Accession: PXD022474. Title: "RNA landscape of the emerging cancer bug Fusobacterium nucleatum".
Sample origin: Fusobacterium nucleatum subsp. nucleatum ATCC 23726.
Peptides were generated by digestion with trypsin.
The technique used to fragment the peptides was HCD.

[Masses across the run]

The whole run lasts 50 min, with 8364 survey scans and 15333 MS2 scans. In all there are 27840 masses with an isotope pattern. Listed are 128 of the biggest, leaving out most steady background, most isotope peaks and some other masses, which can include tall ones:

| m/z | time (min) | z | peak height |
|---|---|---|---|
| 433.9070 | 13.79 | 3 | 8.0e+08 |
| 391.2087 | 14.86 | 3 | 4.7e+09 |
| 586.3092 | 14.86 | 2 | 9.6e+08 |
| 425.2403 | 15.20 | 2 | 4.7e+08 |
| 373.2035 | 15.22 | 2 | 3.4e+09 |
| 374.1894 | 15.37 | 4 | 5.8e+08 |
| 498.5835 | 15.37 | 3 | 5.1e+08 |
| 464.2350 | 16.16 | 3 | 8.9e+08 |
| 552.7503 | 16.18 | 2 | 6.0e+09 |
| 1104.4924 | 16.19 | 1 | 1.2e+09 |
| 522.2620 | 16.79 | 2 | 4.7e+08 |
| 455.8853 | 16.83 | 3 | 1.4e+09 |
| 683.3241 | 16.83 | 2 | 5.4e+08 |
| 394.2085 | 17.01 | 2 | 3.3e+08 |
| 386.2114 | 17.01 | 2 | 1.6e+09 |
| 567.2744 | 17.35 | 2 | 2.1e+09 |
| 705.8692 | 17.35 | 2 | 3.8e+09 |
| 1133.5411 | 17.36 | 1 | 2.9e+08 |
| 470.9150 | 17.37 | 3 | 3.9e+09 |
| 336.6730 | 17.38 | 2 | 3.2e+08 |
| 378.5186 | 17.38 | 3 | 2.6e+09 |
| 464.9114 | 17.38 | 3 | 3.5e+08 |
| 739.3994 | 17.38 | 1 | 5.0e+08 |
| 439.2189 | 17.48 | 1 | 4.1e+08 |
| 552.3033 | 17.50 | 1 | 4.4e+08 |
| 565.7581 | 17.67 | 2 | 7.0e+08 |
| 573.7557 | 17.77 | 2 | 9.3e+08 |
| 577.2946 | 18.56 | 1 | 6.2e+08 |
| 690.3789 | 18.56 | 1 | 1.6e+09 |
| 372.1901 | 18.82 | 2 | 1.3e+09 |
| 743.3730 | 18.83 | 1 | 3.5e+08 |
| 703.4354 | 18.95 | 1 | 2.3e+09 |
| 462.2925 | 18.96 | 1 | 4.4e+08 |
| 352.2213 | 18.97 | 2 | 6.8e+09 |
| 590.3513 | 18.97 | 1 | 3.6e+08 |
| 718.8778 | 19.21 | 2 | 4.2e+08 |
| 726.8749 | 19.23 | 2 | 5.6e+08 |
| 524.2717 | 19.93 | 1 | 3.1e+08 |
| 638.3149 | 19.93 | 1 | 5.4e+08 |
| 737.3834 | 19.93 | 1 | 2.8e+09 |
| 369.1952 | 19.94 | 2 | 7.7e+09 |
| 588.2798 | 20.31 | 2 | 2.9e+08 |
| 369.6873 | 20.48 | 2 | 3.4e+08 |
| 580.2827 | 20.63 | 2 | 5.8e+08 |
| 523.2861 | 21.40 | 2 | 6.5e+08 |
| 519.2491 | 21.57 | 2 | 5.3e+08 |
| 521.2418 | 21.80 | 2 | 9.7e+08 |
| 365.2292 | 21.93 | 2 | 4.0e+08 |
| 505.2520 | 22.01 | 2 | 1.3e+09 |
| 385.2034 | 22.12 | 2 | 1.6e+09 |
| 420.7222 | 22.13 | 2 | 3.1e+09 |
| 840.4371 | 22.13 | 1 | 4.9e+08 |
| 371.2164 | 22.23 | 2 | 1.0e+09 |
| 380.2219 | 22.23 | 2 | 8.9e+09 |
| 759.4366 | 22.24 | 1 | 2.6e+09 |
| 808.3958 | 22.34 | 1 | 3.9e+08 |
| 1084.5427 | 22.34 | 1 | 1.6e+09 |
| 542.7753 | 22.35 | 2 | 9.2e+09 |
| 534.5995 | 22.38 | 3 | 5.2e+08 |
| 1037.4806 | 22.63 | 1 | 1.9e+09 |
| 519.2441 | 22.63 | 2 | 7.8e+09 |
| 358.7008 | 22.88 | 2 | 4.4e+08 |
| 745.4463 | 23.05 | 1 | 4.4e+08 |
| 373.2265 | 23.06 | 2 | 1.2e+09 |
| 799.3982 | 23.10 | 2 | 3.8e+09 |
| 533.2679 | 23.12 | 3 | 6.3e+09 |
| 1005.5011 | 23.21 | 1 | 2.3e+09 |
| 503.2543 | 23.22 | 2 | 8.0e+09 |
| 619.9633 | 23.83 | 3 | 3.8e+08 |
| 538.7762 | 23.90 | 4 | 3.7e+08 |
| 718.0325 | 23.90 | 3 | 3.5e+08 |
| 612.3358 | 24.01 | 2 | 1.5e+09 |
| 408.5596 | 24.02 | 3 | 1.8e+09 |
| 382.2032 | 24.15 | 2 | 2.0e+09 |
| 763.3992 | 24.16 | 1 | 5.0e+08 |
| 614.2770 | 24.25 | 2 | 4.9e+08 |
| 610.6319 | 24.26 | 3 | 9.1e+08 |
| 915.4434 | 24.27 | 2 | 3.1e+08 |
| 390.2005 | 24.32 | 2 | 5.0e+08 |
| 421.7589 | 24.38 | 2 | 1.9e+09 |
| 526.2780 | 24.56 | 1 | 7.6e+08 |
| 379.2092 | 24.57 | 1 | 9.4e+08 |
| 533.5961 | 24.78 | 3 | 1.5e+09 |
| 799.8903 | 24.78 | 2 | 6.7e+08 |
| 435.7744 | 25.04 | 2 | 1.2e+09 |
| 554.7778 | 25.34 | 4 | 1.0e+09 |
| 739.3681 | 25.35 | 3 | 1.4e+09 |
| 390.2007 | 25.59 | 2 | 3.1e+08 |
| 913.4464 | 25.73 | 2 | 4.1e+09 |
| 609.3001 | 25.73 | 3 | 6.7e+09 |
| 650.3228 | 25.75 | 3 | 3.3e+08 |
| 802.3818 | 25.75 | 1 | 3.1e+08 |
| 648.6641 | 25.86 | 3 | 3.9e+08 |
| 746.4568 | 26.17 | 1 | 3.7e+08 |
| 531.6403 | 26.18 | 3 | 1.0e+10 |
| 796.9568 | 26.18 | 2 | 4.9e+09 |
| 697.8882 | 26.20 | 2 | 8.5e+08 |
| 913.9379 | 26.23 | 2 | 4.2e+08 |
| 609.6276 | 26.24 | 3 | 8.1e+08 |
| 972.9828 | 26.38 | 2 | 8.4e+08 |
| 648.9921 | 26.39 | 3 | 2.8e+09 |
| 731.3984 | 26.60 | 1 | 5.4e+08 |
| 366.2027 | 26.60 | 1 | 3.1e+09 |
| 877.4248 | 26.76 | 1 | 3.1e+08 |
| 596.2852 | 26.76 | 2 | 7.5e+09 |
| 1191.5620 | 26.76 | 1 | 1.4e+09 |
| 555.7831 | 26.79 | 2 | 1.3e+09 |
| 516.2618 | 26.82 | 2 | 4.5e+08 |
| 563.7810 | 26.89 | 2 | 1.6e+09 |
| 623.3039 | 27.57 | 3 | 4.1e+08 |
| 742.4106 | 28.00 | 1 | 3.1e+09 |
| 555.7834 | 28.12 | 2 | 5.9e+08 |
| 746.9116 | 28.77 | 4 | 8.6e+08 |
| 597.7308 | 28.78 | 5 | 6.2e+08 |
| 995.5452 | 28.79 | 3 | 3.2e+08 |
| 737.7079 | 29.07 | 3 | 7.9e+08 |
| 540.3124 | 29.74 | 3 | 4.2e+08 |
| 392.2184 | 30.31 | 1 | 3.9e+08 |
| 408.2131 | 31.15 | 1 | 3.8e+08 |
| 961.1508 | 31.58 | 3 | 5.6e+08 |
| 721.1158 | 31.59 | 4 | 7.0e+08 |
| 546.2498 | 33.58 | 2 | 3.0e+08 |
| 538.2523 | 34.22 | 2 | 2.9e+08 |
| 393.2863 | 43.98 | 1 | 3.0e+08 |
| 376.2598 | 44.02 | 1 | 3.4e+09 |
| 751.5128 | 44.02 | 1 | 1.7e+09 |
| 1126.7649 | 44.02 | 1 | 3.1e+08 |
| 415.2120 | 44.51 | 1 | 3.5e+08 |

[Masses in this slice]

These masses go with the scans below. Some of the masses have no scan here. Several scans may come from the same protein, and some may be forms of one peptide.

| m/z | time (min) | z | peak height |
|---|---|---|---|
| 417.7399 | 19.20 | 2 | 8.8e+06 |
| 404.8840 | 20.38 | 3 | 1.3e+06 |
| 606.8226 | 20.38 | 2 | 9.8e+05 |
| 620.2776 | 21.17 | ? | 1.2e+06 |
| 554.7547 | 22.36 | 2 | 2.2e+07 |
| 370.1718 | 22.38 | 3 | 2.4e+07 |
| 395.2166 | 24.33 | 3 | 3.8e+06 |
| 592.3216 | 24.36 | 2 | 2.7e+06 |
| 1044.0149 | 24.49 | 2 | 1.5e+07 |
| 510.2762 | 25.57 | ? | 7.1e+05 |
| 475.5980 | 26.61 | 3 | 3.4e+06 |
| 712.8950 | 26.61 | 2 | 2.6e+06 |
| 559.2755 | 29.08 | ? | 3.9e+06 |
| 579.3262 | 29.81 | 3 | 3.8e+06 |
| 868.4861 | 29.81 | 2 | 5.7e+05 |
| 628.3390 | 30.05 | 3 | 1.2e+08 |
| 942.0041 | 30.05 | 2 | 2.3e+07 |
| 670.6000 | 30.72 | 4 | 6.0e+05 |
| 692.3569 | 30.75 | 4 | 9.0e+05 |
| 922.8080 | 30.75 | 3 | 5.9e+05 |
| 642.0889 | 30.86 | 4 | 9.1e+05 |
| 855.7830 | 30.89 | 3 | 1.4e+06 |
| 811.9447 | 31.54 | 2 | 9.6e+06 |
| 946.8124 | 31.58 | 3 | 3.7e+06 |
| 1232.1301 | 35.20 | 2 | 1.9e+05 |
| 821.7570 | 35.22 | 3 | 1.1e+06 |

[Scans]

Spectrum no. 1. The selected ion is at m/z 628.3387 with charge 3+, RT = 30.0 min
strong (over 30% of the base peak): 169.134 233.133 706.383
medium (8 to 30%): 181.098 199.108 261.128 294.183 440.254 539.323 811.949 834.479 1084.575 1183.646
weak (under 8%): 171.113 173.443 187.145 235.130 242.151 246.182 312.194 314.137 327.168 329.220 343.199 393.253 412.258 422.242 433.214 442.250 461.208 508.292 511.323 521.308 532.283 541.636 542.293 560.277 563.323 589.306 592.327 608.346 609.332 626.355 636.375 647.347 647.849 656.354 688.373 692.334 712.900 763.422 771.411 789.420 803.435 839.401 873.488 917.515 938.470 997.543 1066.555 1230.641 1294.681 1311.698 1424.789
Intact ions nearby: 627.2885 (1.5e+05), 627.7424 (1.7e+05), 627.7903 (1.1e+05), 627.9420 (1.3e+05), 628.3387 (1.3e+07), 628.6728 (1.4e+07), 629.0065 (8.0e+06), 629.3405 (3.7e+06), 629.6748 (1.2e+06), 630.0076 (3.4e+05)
Proposed sequence: M[+15.9949]LPTLQVSYKPTDFVK
P(correct): 0.99
Peak annotations: internal PT-CO 171.113, internal PT-H2O 181.098, internal PT 199.108, a2 233.133, internal LQ 242.151, y2 246.182, b2 261.128, b3-CH4SO 294.183, internal LPT 312.194, internal PTD 314.137, internal TLQ 343.199, y3 393.253, internal PTLQ 440.254, internal PTDF 461.208, internal PTLQV 539.323, y14^3 541.636, internal PTDFV 560.277, y10^2 592.327, y5 609.332, internal PTLQVS 626.355, b6-CH4SO 636.375, y11-H2O^2 647.347, y11-NH3^2 647.849, y11^2 656.354, b12^2 688.373, y6 706.383, y12^2 712.900, y13^2 763.422, y14-NH3^2 803.435, y14^2 811.949, y7 834.479, y8 997.543, y9-H2O 1066.555, y9 1084.575, y10 1183.646, y11-NH3 1294.681, y11 1311.698, y12 1424.789

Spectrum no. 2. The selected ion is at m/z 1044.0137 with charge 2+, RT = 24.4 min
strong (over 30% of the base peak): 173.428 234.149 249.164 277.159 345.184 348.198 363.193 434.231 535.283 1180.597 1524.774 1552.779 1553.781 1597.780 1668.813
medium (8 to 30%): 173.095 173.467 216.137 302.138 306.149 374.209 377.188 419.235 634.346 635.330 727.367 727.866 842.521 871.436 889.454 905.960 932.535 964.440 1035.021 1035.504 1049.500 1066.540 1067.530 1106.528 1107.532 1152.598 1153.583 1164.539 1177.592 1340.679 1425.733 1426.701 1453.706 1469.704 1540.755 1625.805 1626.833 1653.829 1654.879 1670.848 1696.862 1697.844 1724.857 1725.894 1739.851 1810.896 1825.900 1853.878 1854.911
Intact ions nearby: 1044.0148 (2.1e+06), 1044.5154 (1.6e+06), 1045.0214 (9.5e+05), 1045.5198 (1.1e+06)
Proposed sequence: LYAAAGAEYRNW[+15.9949]AVTAESK
P(correct): 0.75
Other contenders: another sequence or form [0.25]
Peak annotations: internal TA 173.095, y2-H2O 216.137, y2 234.149, a2 249.164, b2 277.159, internal TAE 302.138, internal YAA 306.149, y3-H2O 345.184, b3 348.198, y3 363.193, internal YAAA 377.188, b4 419.235, y4 434.231, y5 535.283, y6 634.346, b13^2 727.367, b13^2 M+1 727.866, y8-H2O 889.454, y17^2 905.960, prec-H2O^2 1035.021, prec-NH3^2 1035.504, b10-NH3 1049.500, b10 1066.540, a11 1152.598, y10 1177.592, b11 1180.597, y11 1340.679, b13 1453.706, y12 1469.704, a14 1524.774, y13 1540.755, b14 1552.779, b14 M+1 1553.781, y14 1597.780, b15 1653.829, y15 1668.813, a16 1696.862, b16 1724.857, y16 1739.851, y17 1810.896, a17 1825.900, b17 1853.878

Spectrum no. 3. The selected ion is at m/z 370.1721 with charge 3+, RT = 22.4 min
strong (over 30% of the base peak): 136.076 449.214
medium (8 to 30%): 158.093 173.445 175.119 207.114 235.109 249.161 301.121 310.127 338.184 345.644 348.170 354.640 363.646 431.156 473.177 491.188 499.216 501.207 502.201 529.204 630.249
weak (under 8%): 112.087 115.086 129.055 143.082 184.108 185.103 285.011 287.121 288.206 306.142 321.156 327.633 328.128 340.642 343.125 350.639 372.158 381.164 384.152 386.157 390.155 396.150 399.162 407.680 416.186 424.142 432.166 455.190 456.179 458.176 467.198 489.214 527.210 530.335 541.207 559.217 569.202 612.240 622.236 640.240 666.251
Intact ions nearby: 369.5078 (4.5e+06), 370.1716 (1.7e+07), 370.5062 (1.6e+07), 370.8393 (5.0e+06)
Proposed sequence: LYAAAGAEYR plus an aluminium ion in place of three protons (+23.958 Da), site not determined
P(correct): 0.90
Peak annotations: imm(R-NH3) 112.087, internal AA-CO 115.086, imm(Y) 136.076, internal AA 143.082, y1-NH3 158.093, y1 175.119, internal YA-CO 207.114, internal YA 235.109, a2 249.161, y5-H2O^2 301.121, y5^2 310.127, y2-NH3 321.156, y2 338.184, y6^2 345.644, y7-H2O^2 372.158, y7^2 381.164, y8-H2O^2 407.680, y3-H2O 473.177, y9-H2O^2 489.214, y3 491.188

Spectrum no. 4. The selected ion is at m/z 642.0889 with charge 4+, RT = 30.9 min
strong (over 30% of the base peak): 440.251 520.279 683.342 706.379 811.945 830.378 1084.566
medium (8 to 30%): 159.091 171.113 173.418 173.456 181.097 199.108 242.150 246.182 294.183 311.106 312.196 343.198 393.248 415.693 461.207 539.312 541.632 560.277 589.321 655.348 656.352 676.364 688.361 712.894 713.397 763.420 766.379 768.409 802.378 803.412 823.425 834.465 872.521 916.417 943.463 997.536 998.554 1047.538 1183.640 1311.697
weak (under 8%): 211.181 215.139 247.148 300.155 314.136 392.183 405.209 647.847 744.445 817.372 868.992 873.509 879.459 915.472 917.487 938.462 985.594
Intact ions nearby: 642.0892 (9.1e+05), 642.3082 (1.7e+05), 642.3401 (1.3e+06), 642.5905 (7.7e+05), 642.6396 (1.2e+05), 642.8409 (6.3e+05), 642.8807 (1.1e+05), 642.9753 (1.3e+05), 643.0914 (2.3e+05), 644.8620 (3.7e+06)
Compared with scan 1, this peptide measures about 682.33 Da heavier. Recurring here: scan 1's y9, y10, y11, y11^2, y12^2, y13^2, y14^2 and y14^3. Moved by the same mass: that scan's b2 to 943.463 (b7 here).
Proposed sequence: KYEVYM[+15.9949]LPTLQVSYKPTDFVK
P(correct): 0.99
Peak annotations: internal PT-CO 171.113, internal PT-H2O 181.097, internal PT 199.108, internal TL 215.139, internal LQ 242.150, y2 246.182, internal YM[+15.9949] 311.106, internal PTD 314.136, internal TLQ 343.198, internal YEV 392.183, y3 393.248, b6^2 415.693, internal PTLQ 440.251, internal PTDF 461.207, b4 520.279, y14^3 541.632, internal PTDFV 560.277, a5 655.348, y11^2 656.352, b5 683.342, y6 706.379, y12^2 712.894, y12^2 M+1 713.397, y13^2 763.420, b6-CH4SO 766.379, a6 802.378, y14^2 811.945, b6 830.378, b7-CH4SO 879.459, a7 915.472, b7 943.463, y8 997.536, y9 1084.566, y10 1183.640, y11 1311.697

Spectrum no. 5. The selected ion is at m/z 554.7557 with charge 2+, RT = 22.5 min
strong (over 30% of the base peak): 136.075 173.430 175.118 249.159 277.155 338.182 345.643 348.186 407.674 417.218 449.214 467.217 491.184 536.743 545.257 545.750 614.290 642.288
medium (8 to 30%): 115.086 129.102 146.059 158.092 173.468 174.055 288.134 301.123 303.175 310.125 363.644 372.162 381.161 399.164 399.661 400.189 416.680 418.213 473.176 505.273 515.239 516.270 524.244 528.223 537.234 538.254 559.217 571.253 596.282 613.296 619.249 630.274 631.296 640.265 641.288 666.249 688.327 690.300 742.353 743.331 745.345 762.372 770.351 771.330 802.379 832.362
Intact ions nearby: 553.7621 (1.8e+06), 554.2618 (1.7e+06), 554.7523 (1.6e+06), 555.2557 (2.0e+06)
The same neutral mass and time as scan 3, whose y2, y3, y5^2, y6^2 and y7^2 are here too. So this is probably the same peptide, although on its own this scan gives no match.
Proposed sequence: not identified

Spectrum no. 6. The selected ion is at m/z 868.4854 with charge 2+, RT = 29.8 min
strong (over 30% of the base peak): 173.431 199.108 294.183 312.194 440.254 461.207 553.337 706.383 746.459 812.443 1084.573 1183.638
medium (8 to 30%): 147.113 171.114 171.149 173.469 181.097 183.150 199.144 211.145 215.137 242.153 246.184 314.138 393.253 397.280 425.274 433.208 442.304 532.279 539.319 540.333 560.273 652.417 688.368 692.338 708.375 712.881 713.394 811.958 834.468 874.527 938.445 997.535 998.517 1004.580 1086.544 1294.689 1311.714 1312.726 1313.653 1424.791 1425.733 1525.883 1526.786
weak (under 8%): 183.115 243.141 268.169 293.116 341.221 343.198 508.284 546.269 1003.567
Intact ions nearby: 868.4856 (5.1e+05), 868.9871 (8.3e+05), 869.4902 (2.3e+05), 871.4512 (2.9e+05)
Compared with scan 1, the neutral mass is about 147.04 Da lighter. Shared peaks include that scan's y6, y7, y8, y9, y10, y11, y12 and y14^2.
Proposed sequence: LPTLQVSYKPTDFVK
P(correct): 0.99
Peak annotations: y1 147.113, internal PT-CO 171.114, internal PT-H2O 181.097, a2 183.150, internal PT 199.108, b2 211.145, internal LQ 242.153, y2 246.184, b3-H2O 294.183, b3 312.194, internal PTD 314.138, internal LQV 341.221, internal TLQ 343.198, y3 393.253, a4 397.280, b4 425.274, internal PTLQ 440.254, internal PTDF 461.207, y4 508.284, internal PTLQV 539.319, b5 553.337, internal PTDFV 560.273, b6 652.417, y6-H2O 688.368, y6 706.383, y12^2 712.881, y14^2 811.958, y7 834.468, y8 997.535, y9 1084.573, y10 1183.638, y11-NH3 1294.689, y11 1311.714, y11 M+1 1312.726, y12 1424.791

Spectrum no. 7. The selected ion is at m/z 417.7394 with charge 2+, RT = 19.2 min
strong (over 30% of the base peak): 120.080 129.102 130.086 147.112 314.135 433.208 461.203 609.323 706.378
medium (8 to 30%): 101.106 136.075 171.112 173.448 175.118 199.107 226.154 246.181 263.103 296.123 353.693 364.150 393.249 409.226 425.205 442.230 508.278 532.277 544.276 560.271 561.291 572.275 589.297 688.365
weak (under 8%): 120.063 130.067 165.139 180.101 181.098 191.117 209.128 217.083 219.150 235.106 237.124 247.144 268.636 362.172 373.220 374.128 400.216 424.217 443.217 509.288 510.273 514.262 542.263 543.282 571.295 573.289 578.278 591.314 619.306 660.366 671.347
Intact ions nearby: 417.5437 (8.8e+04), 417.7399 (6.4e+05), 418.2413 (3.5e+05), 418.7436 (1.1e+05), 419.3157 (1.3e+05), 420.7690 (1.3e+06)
Relative to scan 6, this peptide measures about 901.49 Da lighter. Recurring here: that scan's y1, y2, y3, y4 and y6.
Proposed sequence: KPTDFVK
P(correct): 0.99
Peak annotations: a1 101.106, imm(F) 120.080, y1-H2O 129.102, y1-NH3 130.086, y1 147.112, internal PT-CO 171.112, internal PT-H2O 181.098, internal PT 199.107, b2-NH3 209.128, internal TD 217.083, internal FV-CO 219.150, b2 226.154, internal DF-CO 235.106, y2 246.181, internal FV 247.144, internal DF 263.103, internal PTD-H2O 296.123, internal PTD 314.135, y6^2 353.693, internal DFV 362.172, internal TDF 364.150, y3 393.249, prec-NH3^2 409.226, b4-H2O 424.217, b4-NH3 425.205, b4 442.230, internal PTDF 461.203, y4 508.278, internal PTDFV 560.271, b5-H2O 571.295, b5-NH3 572.275, b5 589.297, y5-H2O 591.314, y5 609.323, a6 660.366, b6-NH3 671.347, b6 688.365, y6 706.378

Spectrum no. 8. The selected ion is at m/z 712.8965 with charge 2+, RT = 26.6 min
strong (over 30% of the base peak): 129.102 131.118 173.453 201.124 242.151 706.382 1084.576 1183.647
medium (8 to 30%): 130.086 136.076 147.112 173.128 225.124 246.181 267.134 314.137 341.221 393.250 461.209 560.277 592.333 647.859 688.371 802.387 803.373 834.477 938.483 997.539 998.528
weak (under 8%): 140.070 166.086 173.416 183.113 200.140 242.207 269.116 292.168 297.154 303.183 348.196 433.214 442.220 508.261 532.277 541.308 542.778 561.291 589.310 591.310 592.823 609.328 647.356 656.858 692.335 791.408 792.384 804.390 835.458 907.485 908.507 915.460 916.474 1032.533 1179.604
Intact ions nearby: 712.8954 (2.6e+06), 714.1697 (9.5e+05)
Against scan 6, this peptide measures about 311.18 Da lighter. Shared peaks include that scan's y1, y2, y3, y6, y7, y8, y9 and y10.
Proposed sequence: LQVSYKPTDFVK
P(correct): 0.99
Peak annotations: y1-H2O 129.102, y1-NH3 130.086, imm(Y) 136.076, y1 147.112, b2-NH3 225.124, b2 242.151, y2 246.181, internal YK 292.168, internal PTD 314.137, b3 341.221, y3 393.250, b9-NH3^2 508.261, y9^2 542.778, internal PTDFV 560.277, b5 591.310, y10^2 592.333, y5 609.328, y11-H2O^2 647.356, y11-H2O^2 M+1 647.859, y6-H2O 688.371, y6 706.382, y7 834.477, y8 997.539, b9 1032.533, y9 1084.576, b10 1179.604, y10 1183.647

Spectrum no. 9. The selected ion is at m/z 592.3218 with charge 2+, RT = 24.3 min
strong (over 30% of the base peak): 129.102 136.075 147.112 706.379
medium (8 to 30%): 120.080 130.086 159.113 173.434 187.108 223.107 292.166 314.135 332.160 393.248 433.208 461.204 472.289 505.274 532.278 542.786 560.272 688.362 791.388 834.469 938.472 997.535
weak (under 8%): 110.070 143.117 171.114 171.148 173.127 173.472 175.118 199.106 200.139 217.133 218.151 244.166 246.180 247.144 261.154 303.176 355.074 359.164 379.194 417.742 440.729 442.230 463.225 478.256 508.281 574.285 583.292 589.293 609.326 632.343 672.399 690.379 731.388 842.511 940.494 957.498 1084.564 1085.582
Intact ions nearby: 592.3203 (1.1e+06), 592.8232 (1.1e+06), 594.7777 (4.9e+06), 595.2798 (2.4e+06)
Relative to scan 8, this peptide measures about 241.15 Da lighter. Recurring here: that scan's y2, y3, y5, y6, y7, y8, y9 and y9^2. Shifted by that mass: scan 8's b9 to 791.388 (b7 here), b10 to 938.472 (b8 here).
Proposed sequence: VSYKPTDFVK
P(correct): 0.99
Peak annotations: imm(F) 120.080, y1-H2O 129.102, y1-NH3 130.086, imm(Y) 136.075, y1 147.112, a2 159.113, internal PT-CO 171.114, b2 187.108, internal PT 199.106, y2 246.180, internal FV 247.144, internal YK 292.166, internal PTD 314.135, b3-H2O 332.160, internal SYK 379.194, y3 393.248, y7^2 417.742, internal KPTD 442.230, internal PTDF 461.204, y4 508.281, y9^2 542.786, internal PTDFV 560.272, y5 609.326, y6-H2O 688.362, y6 706.379, b7 791.388, y7 834.469, b8 938.472, y8 997.535, y9 1084.564

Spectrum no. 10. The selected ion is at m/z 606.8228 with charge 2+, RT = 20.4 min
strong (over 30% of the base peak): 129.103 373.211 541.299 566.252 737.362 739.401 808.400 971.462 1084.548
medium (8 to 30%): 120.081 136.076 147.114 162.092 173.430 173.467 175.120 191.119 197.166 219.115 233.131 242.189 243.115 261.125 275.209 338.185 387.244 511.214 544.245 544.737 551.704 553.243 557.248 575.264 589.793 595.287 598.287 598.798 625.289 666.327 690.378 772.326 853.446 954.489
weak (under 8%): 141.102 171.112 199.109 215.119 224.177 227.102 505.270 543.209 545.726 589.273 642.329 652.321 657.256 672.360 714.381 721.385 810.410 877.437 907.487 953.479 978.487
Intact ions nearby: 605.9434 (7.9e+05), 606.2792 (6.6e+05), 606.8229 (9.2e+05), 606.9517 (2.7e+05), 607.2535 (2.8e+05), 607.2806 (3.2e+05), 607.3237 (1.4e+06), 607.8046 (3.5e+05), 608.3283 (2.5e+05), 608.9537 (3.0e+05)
Proposed sequence: KLYAAAGAEYR
P(correct): 0.99
Peak annotations: imm(Y) 136.076, y1 175.120, b2-H2O 224.177, b2 242.189, y2 338.185, b3-H2O 387.244, y5 595.287, y6 666.327, y7 737.362, y8 808.400, y9 971.462, y10 1084.548

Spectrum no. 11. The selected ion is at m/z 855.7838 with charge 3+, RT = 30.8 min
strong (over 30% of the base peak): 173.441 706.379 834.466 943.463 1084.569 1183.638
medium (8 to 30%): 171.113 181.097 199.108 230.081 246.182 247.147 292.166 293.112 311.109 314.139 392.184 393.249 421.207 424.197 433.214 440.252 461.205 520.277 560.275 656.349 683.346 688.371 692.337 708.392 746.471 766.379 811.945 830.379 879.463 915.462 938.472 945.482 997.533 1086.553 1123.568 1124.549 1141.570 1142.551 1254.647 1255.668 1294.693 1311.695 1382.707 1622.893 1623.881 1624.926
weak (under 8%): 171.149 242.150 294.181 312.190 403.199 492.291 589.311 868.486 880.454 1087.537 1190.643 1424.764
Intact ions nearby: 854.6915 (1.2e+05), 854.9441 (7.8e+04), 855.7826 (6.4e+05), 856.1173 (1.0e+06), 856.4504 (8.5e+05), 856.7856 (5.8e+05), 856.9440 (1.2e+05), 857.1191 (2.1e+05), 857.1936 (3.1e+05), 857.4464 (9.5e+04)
The same neutral mass as scan 4, at another charge and at about the same time. The peaks in common include that scan's y3, y6, y8, y9, y10, y11, y11^2 and y14^2.
Proposed sequence: KYEVYM[+15.9949]LPTLQVSYKPTDFVK
P(correct): 0.99
Peak annotations: internal PT-CO 171.113, internal PT-H2O 181.097, internal PT 199.108, internal LQ 242.150, y2 246.182, b2 292.166, internal YE 293.112, internal LPT-H2O 294.181, internal YM[+15.9949] 311.109, internal LPT 312.190, internal YEV 392.184, y3 393.249, b3-H2O 403.199, b3 421.207, internal PTLQ 440.252, internal PTDF 461.205, b4 520.277, internal PTDFV 560.275, y11^2 656.349, b5 683.346, y6-H2O 688.371, y6 706.379, b6-CH4SO 766.379, y14^2 811.945, b6 830.379, y7 834.466, y15^2 868.486, b7-CH4SO 879.463, a7 915.462, b7 943.463, y8 997.533, y9 1084.569, b9-NH3 1124.549, b9 1141.570, y10 1183.638, b10-CH4SO 1190.643, b10 1254.647, y11 1311.695, b11 1382.707, y12 1424.764, y14 1622.893

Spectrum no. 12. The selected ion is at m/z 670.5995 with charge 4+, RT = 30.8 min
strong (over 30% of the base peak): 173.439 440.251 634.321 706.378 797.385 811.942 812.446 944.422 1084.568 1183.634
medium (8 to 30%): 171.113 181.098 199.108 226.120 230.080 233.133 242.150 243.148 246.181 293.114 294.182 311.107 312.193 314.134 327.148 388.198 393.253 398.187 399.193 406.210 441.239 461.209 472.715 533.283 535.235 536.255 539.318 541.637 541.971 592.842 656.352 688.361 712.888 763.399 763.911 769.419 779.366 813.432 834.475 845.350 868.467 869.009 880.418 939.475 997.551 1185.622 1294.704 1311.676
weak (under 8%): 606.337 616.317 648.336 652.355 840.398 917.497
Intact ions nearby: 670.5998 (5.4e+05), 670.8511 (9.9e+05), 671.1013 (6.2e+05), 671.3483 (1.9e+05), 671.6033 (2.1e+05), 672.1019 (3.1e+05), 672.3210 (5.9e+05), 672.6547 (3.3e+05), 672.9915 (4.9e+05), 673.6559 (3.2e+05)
Against scan 11, this peptide measures about 114.04 Da heavier. The peaks in common include scan 11's y6, y7, y8, y9, y10, y11, y11^2 and y14^2. Moved by the same mass: scan 11's b2 to 406.210 (b3 here), b4 to 634.321 (b5 here), b5 to 797.385 (b6 here), b6 to 944.422 (b7 here).
Proposed sequence: NKYEVYM[+15.9949]LPTLQVSYKPTDFVK
P(correct): 0.99
Peak annotations: internal PT-CO 171.113, internal PT-H2O 181.098, internal PT 199.108, b2-NH3 226.120, internal LQ 242.150, b2 243.148, y2 246.181, internal YE 293.114, internal LPT-H2O 294.182, internal YM[+15.9949] 311.107, internal LPT 312.193, internal PTD 314.134, b3-H2O 388.198, y3 393.253, b6^2 399.193, b3 406.210, internal PTLQ 440.251, b7^2 472.715, internal PTLQV 539.318, y14^3 541.637, y14^3 M+1 541.971, b5-H2O 616.317, b5 634.321, y11^2 656.352, y6-H2O 688.361, y6 706.378, y12^2 712.888, b6-H2O 779.366, b6 797.385, y14^2 811.942, y14^2 M+1 812.446, y7 834.475, b7-CH4SO 880.418, b7 944.422, y8 997.551, y9 1084.568, y10 1183.634, y11 1311.676

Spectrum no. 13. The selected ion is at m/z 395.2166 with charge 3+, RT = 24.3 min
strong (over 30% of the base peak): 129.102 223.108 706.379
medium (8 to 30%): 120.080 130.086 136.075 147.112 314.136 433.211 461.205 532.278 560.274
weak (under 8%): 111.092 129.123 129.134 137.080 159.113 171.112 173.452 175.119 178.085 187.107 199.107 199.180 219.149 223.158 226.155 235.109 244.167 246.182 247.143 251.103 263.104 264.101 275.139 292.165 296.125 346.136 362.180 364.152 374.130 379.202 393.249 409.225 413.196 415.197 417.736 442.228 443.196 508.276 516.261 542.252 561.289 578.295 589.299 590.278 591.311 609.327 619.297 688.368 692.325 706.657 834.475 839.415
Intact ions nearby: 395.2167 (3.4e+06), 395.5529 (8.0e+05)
The same neutral mass as scan 9, in a different charge state and at about the same time. Recurring here: that scan's y1, y2, y3, y4, y5, y6, y7 and y7^2.
Proposed sequence: VSYKPTDFVK
P(correct): 0.99
Peak annotations: imm(F) 120.080, y1-H2O 129.102, y1-NH3 130.086, imm(Y) 136.075, imm(Y) M+1 137.080, y1 147.112, a2 159.113, b2 187.107, y2 246.182, internal PTD-H2O 296.125, internal PTD 314.136, internal TDF 364.152, y3 393.249, y7-NH3^2 409.225, y7^2 417.736, internal KPTD 442.228, internal PTDF 461.205, y4 508.276, internal PTDFV 560.274, y5-H2O 591.311, y5 609.327, y6-H2O 688.368, y6 706.379, y7 834.475

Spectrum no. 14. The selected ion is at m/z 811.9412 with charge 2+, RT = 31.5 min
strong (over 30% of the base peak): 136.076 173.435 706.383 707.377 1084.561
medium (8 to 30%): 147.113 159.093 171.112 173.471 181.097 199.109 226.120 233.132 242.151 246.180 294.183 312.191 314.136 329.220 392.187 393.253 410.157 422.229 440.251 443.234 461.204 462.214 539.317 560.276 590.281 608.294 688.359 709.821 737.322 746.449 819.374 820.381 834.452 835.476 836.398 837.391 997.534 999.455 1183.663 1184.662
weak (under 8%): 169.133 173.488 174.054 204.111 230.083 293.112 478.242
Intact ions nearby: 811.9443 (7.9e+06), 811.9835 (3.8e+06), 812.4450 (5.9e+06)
Relative to scan 6, the neutral mass is about 113.09 Da lighter. Shared peaks include that scan's y1, y2, y3, y6, y8 and y9. Shifted by that mass: that scan's b3 to 199.109 (b2 here), b4 to 312.191 (b3 here), b5 to 440.251 (b4 here), b6 to 539.317 (b5 here).
Proposed sequence: PTLQVSYKPTDFVK
P(correct): 0.99
Peak annotations: imm(Y) 136.076, y1 147.113, a2 171.112, b2-H2O 181.097, b2 199.109, internal LQ 242.151, y2 246.180, b3-H2O 294.183, b3 312.191, internal PTD 314.136, y3 393.253, b4 440.251, internal PTDF 461.204, b5 539.317, y6-H2O 688.359, y6 706.383, y8 997.534, y9 1084.561

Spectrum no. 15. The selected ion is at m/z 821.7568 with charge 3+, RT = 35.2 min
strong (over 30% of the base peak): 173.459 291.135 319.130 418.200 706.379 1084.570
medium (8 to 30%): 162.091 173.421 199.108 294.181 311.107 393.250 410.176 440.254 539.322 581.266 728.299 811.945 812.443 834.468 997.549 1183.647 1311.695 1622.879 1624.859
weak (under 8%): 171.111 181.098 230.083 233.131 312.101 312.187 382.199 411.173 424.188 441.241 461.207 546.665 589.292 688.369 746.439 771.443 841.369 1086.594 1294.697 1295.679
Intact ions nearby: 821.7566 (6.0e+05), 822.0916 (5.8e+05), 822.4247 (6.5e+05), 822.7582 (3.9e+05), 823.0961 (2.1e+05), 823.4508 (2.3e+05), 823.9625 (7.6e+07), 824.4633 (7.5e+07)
Against scan 4, the neutral mass is about 102.08 Da lighter. The peaks in common include scan 4's y3, y6, y8, y9, y10, y11 and y14^2. Shifted by that mass: scan 4's b4 to 418.200 (b3 here), b5 to 581.266 (b4 here), b6 to 728.299 (b5 here), b7 to 841.369 (b6 here).
Proposed sequence: [+26.0157]-YEVYM[+15.9949]LPTLQVSYKPTDFVK
P(correct): 0.90
Peak annotations: a1 162.091, internal PT-CO 171.111, internal PT-H2O 181.098, internal PT 199.108, a2 291.135, internal YM[+15.9949] 311.107, b2 319.130, y3 393.250, internal VYM[+15.9949] 410.176, b3 418.200, internal YM[+15.9949]L 424.188, internal PTLQ 440.254, internal PTDF 461.207, internal PTLQV 539.322, b4 581.266, y6-H2O 688.369, y6 706.379, b5 728.299, y14^2 811.945, y14^2 M+1 812.443, y7 834.468, b6 841.369, y8 997.549, y9 1084.570, y10 1183.647, y11 1311.695, y14 1622.879

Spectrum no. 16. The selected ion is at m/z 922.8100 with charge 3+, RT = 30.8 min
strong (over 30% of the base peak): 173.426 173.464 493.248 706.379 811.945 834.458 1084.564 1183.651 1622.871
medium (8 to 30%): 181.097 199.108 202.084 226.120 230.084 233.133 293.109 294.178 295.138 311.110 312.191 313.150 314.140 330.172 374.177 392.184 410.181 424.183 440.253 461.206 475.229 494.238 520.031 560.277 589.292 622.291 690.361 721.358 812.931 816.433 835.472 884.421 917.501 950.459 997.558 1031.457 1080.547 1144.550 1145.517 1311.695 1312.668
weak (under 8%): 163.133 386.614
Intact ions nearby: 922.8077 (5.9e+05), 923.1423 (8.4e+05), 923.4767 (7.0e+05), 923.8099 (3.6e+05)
Relative to scan 12, this peptide measures about 87.04 Da heavier. The two peak together, so the shorter may have broken off the longer in the ion source. Shared peaks include that scan's y6, y7, y8, y9, y10, y11 and y14^2. Moved by the same mass: scan 12's b3 to 493.248 (b4 here), b5 to 721.358 (b6 here), b6 to 884.421 (b7 here), b7 to 1031.457 (b8 here).
Proposed sequence: SNKYEVYM[+15.9949]LPTLQVSYKPTDFVK
P(correct): 0.99
Peak annotations: internal PT-H2O 181.097, internal PT 199.108, b2 202.084, internal YM[+15.9949] 311.110, b3-NH3 313.150, b3 330.172, internal YEV-H2O 374.177, internal YEV 392.184, internal PTLQ 440.253, internal PTDF 461.206, b4-H2O 475.229, b4 493.248, internal PTDFV 560.277, b5 622.291, y6 706.379, b6 721.358, y14^2 811.945, y7 834.458, b7 884.421, y8 997.558, b8 1031.457, b9-CH4SO 1080.547, y9 1084.564, b9 1144.550, y10 1183.651, y11 1311.695, y14 1622.871

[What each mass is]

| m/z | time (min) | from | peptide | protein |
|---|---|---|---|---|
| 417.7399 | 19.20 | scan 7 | KPTDFVK | Major outer membrane protein (D5RCR8) |
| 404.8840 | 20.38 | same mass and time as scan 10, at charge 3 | KLYAAAGAEYR | Major outer membrane protein (D5RCR8) |
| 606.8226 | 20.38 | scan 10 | KLYAAAGAEYR | Major outer membrane protein (D5RCR8) |
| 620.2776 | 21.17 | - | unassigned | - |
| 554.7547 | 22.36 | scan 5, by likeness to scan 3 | LYAAAGAEYR plus an aluminium ion in place of three protons (+23.958 Da), site not determined | Major outer membrane protein (D5RCR8) |
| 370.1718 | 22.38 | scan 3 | LYAAAGAEYR + an aluminium ion in place of three protons (+23.958 Da) (site open) | Major outer membrane protein (D5RCR8) |
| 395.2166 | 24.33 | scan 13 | VSYKPTDFVK | Major outer membrane protein (D5RCR8) |
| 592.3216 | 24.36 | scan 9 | VSYKPTDFVK | Major outer membrane protein (D5RCR8) |
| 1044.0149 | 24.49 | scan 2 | LYAAAGAEYRNW[+15.9949]AVTAESK (uncertain) | Major outer membrane protein (D5RCR8), if the peptide is right |
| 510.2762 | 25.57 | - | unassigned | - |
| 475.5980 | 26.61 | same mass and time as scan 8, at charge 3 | LQVSYKPTDFVK | Major outer membrane protein (D5RCR8) |
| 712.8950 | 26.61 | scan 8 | LQVSYKPTDFVK | Major outer membrane protein (D5RCR8) |
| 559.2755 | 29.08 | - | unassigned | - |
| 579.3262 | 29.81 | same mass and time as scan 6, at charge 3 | LPTLQVSYKPTDFVK | Major outer membrane protein (D5RCR8) |
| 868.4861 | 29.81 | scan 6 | LPTLQVSYKPTDFVK | Major outer membrane protein (D5RCR8) |
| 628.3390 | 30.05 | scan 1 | M[+15.9949]LPTLQVSYKPTDFVK | Major outer membrane protein (D5RCR8) |
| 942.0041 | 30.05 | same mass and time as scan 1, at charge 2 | M[+15.9949]LPTLQVSYKPTDFVK | Major outer membrane protein (D5RCR8) |
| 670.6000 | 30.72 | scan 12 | NKYEVYM[+15.9949]LPTLQVSYKPTDFVK | Major outer membrane protein (D5RCR8) |
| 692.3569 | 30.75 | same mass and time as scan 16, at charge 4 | SNKYEVYM[+15.9949]LPTLQVSYKPTDFVK | Major outer membrane protein (D5RCR8) |
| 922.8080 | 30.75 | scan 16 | SNKYEVYM[+15.9949]LPTLQVSYKPTDFVK | Major outer membrane protein (D5RCR8) |
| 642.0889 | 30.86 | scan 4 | KYEVYM[+15.9949]LPTLQVSYKPTDFVK | Major outer membrane protein (D5RCR8) |
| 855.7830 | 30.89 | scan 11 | KYEVYM[+15.9949]LPTLQVSYKPTDFVK | Major outer membrane protein (D5RCR8) |
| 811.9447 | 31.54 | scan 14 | PTLQVSYKPTDFVK | Major outer membrane protein (D5RCR8) |
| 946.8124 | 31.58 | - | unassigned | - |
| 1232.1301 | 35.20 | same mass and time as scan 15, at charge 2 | [+26.0157]-YEVYM[+15.9949]LPTLQVSYKPTDFVK | Major outer membrane protein (D5RCR8) |
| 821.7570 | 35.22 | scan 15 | [+26.0157]-YEVYM[+15.9949]LPTLQVSYKPTDFVK | Major outer membrane protein (D5RCR8) |

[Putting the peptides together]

- Scans 1, 3, 4, 6, 7, 8, 9, 10, 11, 12, 13, 14, 15 and 16: 12 peptides of Major outer membrane protein (HMPREF0397_1003, D5RCR8). These scans cover residues 309-341 of its 368 residues. Scan 2 may belong here too.